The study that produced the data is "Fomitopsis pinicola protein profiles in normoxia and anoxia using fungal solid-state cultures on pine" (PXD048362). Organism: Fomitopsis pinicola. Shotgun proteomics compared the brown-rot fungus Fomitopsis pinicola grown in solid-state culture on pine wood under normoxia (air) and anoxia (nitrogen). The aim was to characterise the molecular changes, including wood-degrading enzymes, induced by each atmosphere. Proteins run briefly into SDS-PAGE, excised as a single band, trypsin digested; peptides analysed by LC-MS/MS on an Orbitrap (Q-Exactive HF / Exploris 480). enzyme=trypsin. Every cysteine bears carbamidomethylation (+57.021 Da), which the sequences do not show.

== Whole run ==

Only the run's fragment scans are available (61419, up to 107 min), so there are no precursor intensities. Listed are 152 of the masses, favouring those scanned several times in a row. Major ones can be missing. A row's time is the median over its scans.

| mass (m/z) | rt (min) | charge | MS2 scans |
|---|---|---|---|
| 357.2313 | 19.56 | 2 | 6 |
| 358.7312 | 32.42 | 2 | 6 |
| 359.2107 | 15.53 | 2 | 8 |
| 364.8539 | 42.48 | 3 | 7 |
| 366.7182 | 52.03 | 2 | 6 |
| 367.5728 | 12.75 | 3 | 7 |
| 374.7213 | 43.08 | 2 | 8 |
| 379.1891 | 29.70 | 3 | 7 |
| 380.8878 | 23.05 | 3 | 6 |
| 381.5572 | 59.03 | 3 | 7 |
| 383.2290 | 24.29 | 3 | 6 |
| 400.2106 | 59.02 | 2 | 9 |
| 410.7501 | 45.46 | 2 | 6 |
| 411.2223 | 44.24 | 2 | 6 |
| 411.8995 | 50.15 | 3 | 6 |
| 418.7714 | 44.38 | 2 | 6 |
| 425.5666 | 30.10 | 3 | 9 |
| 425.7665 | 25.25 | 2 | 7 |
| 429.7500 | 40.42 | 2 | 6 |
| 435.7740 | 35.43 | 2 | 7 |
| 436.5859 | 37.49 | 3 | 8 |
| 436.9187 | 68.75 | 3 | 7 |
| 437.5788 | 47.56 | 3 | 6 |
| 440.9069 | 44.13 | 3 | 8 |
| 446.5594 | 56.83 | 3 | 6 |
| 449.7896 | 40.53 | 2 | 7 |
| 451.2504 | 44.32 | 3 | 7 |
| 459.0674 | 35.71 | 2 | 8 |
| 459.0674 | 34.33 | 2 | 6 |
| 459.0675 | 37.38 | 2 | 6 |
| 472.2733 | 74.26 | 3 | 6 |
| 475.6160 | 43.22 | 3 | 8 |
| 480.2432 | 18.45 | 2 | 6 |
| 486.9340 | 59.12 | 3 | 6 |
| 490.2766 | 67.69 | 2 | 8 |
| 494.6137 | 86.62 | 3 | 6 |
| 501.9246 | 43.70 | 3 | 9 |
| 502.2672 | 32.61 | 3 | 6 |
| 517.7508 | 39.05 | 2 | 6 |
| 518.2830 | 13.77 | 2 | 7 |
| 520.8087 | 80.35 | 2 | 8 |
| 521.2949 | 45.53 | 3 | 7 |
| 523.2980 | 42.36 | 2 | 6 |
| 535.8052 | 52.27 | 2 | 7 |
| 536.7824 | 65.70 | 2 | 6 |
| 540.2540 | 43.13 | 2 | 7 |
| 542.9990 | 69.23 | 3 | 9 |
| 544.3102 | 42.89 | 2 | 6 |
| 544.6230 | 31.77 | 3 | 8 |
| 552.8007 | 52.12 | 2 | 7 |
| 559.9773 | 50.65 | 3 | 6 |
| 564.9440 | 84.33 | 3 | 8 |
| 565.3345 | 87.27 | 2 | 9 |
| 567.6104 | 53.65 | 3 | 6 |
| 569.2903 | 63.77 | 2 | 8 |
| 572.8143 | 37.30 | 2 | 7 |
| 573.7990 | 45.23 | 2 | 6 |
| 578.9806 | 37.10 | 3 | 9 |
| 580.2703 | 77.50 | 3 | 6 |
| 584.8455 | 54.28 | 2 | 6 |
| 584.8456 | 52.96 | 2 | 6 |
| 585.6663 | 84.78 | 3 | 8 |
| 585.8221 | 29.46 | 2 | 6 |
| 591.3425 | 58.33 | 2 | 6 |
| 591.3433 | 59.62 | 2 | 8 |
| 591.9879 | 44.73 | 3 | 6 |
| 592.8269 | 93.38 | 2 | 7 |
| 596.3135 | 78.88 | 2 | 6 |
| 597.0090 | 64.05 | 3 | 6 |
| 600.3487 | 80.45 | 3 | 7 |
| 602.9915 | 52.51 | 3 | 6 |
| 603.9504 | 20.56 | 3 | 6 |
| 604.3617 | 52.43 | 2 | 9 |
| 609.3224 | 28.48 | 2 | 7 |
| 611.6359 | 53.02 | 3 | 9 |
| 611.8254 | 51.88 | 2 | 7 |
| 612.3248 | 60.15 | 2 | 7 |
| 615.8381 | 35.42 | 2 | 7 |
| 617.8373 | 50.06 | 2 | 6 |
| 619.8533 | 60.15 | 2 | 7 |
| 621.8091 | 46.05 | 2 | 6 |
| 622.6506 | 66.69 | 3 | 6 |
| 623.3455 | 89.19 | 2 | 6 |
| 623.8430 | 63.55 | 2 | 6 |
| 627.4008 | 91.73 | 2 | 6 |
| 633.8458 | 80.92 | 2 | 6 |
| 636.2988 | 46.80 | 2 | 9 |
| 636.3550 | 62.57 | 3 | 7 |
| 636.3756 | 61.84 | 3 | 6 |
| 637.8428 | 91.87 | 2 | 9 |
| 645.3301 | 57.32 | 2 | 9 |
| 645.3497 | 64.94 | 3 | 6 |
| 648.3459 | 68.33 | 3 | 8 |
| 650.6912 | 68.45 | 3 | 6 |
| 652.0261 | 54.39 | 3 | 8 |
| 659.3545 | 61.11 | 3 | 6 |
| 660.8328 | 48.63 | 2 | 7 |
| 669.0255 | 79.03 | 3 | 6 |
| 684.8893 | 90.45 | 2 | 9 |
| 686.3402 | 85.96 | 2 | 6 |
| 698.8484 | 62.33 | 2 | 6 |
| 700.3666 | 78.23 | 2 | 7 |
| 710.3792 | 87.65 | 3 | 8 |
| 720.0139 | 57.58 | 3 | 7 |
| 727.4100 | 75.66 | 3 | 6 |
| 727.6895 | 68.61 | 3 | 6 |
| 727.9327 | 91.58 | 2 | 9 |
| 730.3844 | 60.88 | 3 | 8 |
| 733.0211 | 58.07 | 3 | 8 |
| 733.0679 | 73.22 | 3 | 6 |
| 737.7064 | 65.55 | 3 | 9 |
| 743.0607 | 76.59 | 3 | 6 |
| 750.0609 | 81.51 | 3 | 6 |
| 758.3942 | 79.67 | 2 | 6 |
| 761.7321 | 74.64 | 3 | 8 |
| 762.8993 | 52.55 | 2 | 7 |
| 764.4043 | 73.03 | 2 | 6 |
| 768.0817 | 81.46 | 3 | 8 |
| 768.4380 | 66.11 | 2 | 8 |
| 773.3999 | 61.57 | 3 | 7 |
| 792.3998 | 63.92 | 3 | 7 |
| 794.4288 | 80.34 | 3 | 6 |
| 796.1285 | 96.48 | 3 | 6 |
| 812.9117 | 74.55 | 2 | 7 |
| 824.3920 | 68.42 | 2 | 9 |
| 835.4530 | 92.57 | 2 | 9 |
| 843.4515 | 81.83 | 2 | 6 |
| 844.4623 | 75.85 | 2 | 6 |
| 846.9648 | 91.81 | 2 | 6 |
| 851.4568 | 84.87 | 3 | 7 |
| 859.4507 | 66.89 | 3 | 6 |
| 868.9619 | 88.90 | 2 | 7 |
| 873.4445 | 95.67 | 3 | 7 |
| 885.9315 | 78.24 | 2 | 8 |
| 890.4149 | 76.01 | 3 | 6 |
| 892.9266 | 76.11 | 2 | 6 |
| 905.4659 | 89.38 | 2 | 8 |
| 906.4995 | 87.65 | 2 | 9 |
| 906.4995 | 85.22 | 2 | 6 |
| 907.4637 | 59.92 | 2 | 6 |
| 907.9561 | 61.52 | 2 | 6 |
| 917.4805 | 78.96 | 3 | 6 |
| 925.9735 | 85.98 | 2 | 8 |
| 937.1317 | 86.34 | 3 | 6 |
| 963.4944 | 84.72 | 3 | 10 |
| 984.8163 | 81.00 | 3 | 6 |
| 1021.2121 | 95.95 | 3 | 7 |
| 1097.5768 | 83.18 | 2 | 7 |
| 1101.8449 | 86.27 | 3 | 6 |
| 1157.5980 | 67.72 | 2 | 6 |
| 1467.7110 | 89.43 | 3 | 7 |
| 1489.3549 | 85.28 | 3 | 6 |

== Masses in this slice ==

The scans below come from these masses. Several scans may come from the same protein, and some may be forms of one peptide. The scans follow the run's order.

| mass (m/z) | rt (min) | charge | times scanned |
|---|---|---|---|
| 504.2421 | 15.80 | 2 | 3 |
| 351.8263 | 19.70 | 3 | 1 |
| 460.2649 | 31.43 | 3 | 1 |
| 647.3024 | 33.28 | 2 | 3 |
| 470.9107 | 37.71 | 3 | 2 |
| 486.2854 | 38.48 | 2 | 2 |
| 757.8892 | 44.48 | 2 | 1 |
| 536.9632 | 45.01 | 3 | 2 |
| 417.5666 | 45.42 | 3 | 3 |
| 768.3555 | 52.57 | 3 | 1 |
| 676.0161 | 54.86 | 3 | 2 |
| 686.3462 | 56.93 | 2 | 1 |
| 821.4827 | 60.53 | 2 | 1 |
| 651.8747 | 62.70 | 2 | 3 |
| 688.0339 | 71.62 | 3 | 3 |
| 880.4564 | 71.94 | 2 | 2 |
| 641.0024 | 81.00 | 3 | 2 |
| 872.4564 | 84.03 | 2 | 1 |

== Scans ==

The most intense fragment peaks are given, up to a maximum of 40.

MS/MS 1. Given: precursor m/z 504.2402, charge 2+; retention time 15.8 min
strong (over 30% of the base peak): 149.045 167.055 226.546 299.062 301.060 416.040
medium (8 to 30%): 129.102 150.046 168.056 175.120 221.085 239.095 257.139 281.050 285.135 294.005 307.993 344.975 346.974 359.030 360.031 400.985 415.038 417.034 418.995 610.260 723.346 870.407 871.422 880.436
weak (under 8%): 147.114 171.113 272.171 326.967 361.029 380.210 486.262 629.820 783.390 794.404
Candidate: HFLSSCTR
P(correct): 0.90
Not ruled out: n/a
Peak assignments:
723.346 → y6
870.407 → y7
257.139 → a2
285.135 → b2
610.260 → y5
175.120 → y1
380.210 → b3-H2O

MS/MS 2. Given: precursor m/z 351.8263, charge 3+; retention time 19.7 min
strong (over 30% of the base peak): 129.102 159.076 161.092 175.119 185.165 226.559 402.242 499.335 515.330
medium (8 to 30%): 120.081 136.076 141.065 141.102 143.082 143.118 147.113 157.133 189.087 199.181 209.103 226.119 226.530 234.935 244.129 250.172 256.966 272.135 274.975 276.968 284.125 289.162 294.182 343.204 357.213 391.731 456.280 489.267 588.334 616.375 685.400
Candidate: DASGEYHFK
P(correct): 0.90
Not ruled out: n/a
Peak assignments:
129.102 → y1-H2O
159.076 → a2
147.113 → y1
120.081 → imm. F
294.182 → y2
136.076 → imm. Y

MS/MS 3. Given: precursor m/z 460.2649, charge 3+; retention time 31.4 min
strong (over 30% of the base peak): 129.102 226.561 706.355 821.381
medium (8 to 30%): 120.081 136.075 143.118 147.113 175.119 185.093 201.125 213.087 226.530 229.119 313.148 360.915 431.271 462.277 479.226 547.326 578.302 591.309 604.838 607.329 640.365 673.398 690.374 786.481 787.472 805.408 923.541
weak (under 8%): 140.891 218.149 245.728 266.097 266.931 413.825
Candidate: VADGLHLLEQRK
P(correct): 0.99
Not ruled out: n/a
Peak assignments:
129.102 → y1-H2O
143.118 → a2
147.113 → y1
786.481 → y6
547.326 → y9++
462.277 → y7++
673.398 → y5
923.541 → y7
431.271 → y3
604.838 → y10++

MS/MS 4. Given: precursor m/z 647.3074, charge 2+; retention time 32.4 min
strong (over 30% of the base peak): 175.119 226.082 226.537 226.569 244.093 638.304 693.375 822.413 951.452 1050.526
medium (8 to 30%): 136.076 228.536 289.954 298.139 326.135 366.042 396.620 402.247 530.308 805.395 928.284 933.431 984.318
Candidate: QDVEEYQNLR
P(correct): 0.99
Not ruled out: n/a
Peak assignments:
951.452 → y7
693.375 → y5
822.413 → y6
175.119 → y1
1050.526 → y8
244.093 → b2
638.304 → precursor-H2O++
226.082 → b2-H2O
326.135 → b3-NH3
530.308 → y4
136.076 → imm. Y
805.395 → y6-NH3
402.247 → y3

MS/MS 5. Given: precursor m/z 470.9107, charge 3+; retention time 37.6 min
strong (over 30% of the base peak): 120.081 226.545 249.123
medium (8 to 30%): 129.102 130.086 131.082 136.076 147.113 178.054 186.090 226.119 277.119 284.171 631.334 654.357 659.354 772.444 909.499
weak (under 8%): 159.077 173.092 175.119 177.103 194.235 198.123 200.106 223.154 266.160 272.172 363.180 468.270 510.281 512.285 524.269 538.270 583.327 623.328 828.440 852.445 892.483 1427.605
Candidate: FEPQHIFEVHK
P(correct): 0.99
Not ruled out: n/a
Peak assignments:
120.081 → imm. F
249.123 → a2
147.113 → y1
129.102 → y1-H2O
226.119 → internal PQ
130.086 → y1-NH3
659.354 → y5
772.444 → y6
909.499 → y7
284.171 → y2
277.119 → b2
266.160 → y2-H2O
512.285 → y4
510.281 → y8-H2O++
198.123 → internal PQ-CO
363.180 → internal PQH
623.328 → y10-H2O++

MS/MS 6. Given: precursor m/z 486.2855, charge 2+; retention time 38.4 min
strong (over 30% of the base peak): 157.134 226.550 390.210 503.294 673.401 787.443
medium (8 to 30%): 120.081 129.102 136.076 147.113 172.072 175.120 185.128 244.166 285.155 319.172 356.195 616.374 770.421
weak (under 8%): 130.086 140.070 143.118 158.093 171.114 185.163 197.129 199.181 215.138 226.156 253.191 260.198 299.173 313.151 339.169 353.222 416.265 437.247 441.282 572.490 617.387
Candidate: AINGLLASGR
P(correct): 0.99
Not ruled out: n/a
Peak assignments:
157.134 → a2
787.443 → y8
503.294 → y5
390.210 → y4
673.401 → y7
185.128 → b2
175.120 → y1
356.195 → b4
285.155 → internal ING
616.374 → y6
172.072 → internal NG
319.172 → y3
770.421 → y8-NH3
158.093 → y1-NH3
299.173 → b3
143.118 → internal GL-CO
339.169 → b4-NH3
171.114 → internal GL

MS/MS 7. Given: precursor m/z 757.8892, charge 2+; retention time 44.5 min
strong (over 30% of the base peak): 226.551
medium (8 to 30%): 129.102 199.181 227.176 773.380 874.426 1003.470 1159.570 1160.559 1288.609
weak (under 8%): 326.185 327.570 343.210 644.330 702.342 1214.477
Candidate: ILEGVETEDSVPAR
P(correct): 0.99
Not ruled out: n/a
Peak assignments:
1003.470 → y9
199.181 → a2
1288.609 → y12
227.176 → b2
1159.570 → y11
874.426 → y8
773.380 → y7
343.210 → y3
644.330 → y6
326.185 → y3-NH3

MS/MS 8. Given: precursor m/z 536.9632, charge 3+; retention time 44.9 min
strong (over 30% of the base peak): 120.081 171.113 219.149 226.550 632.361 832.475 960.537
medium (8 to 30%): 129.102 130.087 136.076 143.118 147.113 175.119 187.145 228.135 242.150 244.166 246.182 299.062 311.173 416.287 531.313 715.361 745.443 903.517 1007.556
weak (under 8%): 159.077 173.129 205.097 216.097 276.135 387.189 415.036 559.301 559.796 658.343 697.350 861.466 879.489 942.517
Candidate: VFGAVQGAYADKLAAK
P(correct): 0.60
Not ruled out: other (prob. 0.40)
Peak assignments:
120.081 → imm. F
219.149 → a2
129.102 → y1-H2O
136.076 → imm. Y
1007.556 → y10
147.113 → y1
130.087 → y1-NH3
228.135 → internal GAV
559.796 → y11-NH3++
276.135 → internal FGA
559.301 → y11-H2O++
861.466 → y8-H2O
879.489 → y8

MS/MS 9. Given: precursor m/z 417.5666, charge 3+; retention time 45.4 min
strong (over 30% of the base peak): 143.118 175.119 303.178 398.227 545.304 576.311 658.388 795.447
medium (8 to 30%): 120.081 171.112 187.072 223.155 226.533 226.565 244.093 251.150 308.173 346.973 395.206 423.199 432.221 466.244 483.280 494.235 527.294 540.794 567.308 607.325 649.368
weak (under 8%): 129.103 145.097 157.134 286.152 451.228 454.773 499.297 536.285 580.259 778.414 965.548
Compared with scan 3, the neutral mass is about 128.09 Da lighter. Moved by the same mass, divided by the ion's charge: that scan's y3 to 303.178 (y2 here), y5 to 545.304 (y4 here), y6 to 658.388 (y5 here), y7 to 795.447 (y6 here), y7++ to 398.227 (y6++ here).
Candidate: VADGLHLLEQR
P(correct): 0.99
Not ruled out: n/a
Peak assignments:
658.388 → y5
398.227 → y6++
545.304 → y4
795.447 → y6
143.118 → a2
303.178 → y2
576.311 → y10++
175.119 → y1
244.093 → internal ADG
483.280 → y8++
251.150 → internal LH
171.112 → b2
432.221 → y3
308.173 → internal GLH
540.794 → y9++
223.155 → internal LH-CO
423.199 → internal DGLH
567.308 → y10-H2O++
527.294 → y4-H2O
187.072 → internal AD
778.414 → y6-NH3
965.548 → y8
286.152 → y2-NH3
454.773 → y7++

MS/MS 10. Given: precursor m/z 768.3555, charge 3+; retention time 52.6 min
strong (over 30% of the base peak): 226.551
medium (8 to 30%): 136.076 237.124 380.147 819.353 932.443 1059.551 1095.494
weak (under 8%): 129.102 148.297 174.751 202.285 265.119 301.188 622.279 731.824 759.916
Candidate: LKEEYSCQAVYLDDEVADR
P(correct): 0.60
Not ruled out: other (prob. 0.40)
Peak assignments:
136.076 → imm. Y
380.147 → internal EYS
1095.494 → y9
819.353 → y7
932.443 → y8

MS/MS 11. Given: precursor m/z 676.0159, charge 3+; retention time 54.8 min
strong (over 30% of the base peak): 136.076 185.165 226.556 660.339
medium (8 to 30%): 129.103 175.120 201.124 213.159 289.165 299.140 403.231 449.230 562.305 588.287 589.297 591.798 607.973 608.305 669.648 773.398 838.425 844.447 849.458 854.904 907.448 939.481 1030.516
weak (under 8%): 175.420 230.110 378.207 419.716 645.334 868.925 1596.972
Candidate: VLNDGRQNVGEAIAADIDR
P(correct): 0.90
Not ruled out: n/a
Peak assignments:
660.339 → y6
185.165 → a2
907.448 → y17++
175.120 → y1
1030.516 → y10
403.231 → y3
589.297 → y5
844.447 → y8
213.159 → b2
591.798 → b11++
449.230 → b8++
378.207 → y7-H2O++

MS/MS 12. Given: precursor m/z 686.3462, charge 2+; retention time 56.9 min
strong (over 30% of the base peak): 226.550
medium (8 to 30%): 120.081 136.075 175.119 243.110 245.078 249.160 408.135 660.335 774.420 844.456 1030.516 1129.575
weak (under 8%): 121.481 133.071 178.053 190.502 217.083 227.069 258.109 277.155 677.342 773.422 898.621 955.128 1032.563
Compared with scan 11, the neutral mass is about 654.35 Da lighter. Shared peaks include that scan's y1, y6, y8 and y10.
Candidate: QNVGEAIAADIDR
P(correct): 0.99
Not ruled out: n/a
Peak assignments:
1030.516 → y10
660.335 → y6
844.456 → y8
175.119 → y1
243.110 → b2
1129.575 → y11
677.342 → precursor-H2O++
258.109 → internal GEA
773.422 → y7

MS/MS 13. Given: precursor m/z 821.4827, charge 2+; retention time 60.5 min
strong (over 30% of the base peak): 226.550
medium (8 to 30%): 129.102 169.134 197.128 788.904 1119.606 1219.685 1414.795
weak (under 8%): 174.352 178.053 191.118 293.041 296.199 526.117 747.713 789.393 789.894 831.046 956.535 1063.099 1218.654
Candidate: VKPVVYTEVLPLER
P(correct): 0.90
Not ruled out: n/a
Peak assignments:
1414.795 → y12
1119.606 → y9
1218.654 → y10
956.535 → y8

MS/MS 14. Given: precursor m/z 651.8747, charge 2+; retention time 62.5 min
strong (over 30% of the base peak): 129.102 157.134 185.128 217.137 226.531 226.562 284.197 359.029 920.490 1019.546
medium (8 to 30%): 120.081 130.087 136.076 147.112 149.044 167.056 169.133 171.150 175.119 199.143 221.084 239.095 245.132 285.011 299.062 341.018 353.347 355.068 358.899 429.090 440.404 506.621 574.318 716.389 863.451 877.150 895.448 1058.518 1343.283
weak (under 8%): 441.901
Candidate: ALVVGFAAGQIEK
P(correct): 0.95
Not ruled out: AIVVGFAAGQIEK (prob. 0.05)
Peak assignments, assuming the first:
185.128 → b2
920.490 → y9
157.134 → a2
129.102 → y1-H2O
284.197 → b3
1019.546 → y10
120.081 → imm. F
574.318 → y5
130.087 → y1-NH3
716.389 → y7
147.112 → y1
863.451 → y8

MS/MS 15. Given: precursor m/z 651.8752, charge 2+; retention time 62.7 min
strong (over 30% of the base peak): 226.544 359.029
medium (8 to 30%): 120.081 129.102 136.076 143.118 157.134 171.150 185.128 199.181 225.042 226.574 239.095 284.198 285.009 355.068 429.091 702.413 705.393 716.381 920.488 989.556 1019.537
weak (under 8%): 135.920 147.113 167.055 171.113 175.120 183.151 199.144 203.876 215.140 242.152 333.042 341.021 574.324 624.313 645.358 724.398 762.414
The same precursor as scan 14 and at about the same time. Shared peaks include scan 14's b2, b3, y1, y5, y9 and y10.
Candidate: ALVVGFAAGQIEK
P(correct): 0.95
Not ruled out: AIVVGFAAGQIEK (prob. 0.05)
Peak assignments, assuming the first:
185.128 → b2
129.102 → y1-H2O
920.488 → y9
157.134 → a2
1019.537 → y10
284.198 → b3
120.081 → imm. F
147.113 → y1
645.358 → y6
574.324 → y5

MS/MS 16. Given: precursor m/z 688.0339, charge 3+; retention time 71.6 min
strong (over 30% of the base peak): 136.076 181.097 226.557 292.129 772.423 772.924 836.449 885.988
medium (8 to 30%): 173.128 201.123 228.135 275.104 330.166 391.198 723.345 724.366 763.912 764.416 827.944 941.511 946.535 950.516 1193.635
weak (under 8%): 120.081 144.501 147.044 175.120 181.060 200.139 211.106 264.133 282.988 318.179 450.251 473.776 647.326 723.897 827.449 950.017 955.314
Candidate: YQVQPPRPFILGSEFAGR
P(correct): 0.99
Not ruled out: n/a
Peak assignments:
772.924 → y14++ 13C
772.423 → y14++
136.076 → imm. Y
885.988 → y16++
292.129 → b2
836.449 → y15++
827.944 → y15-NH3++
941.511 → y17-NH3++
1193.635 → y11
764.416 → y14-NH3++ 13C
723.345 → y7
275.104 → b2-NH3
763.912 → y14-NH3++
950.516 → y17++ 13C
391.198 → b3
228.135 → internal QV
723.897 → y13++
827.449 → y15-H2O++
175.120 → y1
950.017 → y17++
450.251 → y4
120.081 → imm. F
264.133 → a2
200.139 → internal QV-CO

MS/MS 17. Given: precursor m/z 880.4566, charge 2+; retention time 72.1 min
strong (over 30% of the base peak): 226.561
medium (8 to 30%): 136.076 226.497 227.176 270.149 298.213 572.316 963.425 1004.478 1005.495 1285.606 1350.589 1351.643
Candidate: ILALPTM(ox)PNGVEFEGR
P(correct): 0.60
Not ruled out: other (prob. 0.40)
Peak assignments:
298.213 → b3
227.176 → b2
1004.478 → y9

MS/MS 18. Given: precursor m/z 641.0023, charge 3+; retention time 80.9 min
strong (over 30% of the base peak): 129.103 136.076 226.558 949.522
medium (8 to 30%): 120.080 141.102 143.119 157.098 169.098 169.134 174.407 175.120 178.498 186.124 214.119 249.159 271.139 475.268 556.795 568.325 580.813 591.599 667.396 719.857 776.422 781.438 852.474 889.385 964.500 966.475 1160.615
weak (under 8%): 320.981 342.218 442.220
Candidate: GVNVIYDPVGMIKDCLK
P(correct): 0.90
Not ruled out: n/a
Peak assignments:
136.076 → imm. Y
129.103 → a2
580.813 → y10++
964.500 → y8
157.098 → b2
271.139 → b3
1160.615 → y10
719.857 → y12++
776.422 → y6
Apparently also in the isolation window: GLYPANVVFFR/2 at m/z 641.85, with y1 175.120, y4 568.325, y5 667.396, y6 781.438, y7 852.474, y8 949.522

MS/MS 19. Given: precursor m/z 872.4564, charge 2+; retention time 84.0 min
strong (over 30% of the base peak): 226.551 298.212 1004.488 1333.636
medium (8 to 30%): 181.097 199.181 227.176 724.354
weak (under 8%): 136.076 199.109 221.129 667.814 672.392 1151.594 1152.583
Candidate: ILALPTMPNGVEFEGR
P(correct): 0.90
Not ruled out: n/a
Peak assignments:
1333.636 → y12
298.212 → b3
1004.488 → y9
227.176 → b2
181.097 → internal PT-H2O
199.181 → a2
199.109 → internal PT

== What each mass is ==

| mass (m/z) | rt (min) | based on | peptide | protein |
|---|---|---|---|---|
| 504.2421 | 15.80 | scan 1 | HFLSSCTR | alpha,alpha-trehalose-phosphate synthase (UDP-forming) (S8DS81) |
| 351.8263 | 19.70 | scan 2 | DASGEYHFK | alpha,alpha-trehalose-phosphate synthase (UDP-forming) (S8DS81) |
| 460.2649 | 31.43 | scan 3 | VADGLHLLEQRK | NAD-binding protein (S8FUZ9) |
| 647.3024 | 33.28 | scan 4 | QDVEEYQNLR | alpha,alpha-trehalose-phosphate synthase (UDP-forming) (S8DS81) |
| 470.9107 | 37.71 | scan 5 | FEPQHIFEVHK | NAD-binding protein (S8FUZ9) |
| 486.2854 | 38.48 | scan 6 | AINGLLASGR | NAD-binding protein (S8FUZ9) |
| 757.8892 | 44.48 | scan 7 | ILEGVETEDSVPAR | alpha,alpha-trehalose-phosphate synthase (UDP-forming) (S8DS81) |
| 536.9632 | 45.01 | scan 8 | VFGAVQGAYADKLAAK (uncertain) | NAD-binding protein (S8FUZ9), if the peptide is right |
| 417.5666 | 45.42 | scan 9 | VADGLHLLEQR | NAD-binding protein (S8FUZ9) |
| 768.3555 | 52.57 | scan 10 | LKEEYSCQAVYLDDEVADR (uncertain) | alpha,alpha-trehalose-phosphate synthase (UDP-forming) (S8DS81), if the peptide is right |
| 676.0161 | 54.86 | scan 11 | VLNDGRQNVGEAIAADIDR | alpha,alpha-trehalose-phosphate synthase (UDP-forming) (S8DS81) |
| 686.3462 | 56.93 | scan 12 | QNVGEAIAADIDR | alpha,alpha-trehalose-phosphate synthase (UDP-forming) (S8DS81) |
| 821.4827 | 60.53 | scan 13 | VKPVVYTEVLPLER | NAD-binding protein (S8FUZ9) |
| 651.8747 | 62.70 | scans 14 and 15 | ALVVGFAAGQIEK | NAD-binding protein (S8FUZ9) |
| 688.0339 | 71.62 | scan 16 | YQVQPPRPFILGSEFAGR | NAD-binding protein (S8FUZ9) |
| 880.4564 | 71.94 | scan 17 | ILALPTM(ox)PNGVEFEGR (uncertain) | alpha,alpha-trehalose-phosphate synthase (UDP-forming) (S8DS81), if the peptide is right |
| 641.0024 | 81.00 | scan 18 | GVNVIYDPVGMIKDCLK | NAD-binding protein (S8FUZ9) |
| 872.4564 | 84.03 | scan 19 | ILALPTMPNGVEFEGR | alpha,alpha-trehalose-phosphate synthase (UDP-forming) (S8DS81) |

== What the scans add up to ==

- Scans 1, 2, 4, 7, 11, 12 and 19: 7 peptides of alpha,alpha-trehalose-phosphate synthase (UDP-forming) (FOMPIDRAFT_1025517, S8DS81, Fomitopsis schrenkii). These scans cover residues 44-52, 179-211, 260-283 and 369-378 of its 570 residues. Scans 10 and 17 may belong here too.
- Scans 3, 5, 6, 9, 13, 14, 15, 16 and 18: 8 peptides of NAD-binding protein (FOMPIDRAFT_159638, S8FUZ9, Fomitopsis schrenkii). These scans cover residues 52-69, 211-227, 235-247 and 271-317 of its 337 residues. Scan 8 may belong here too.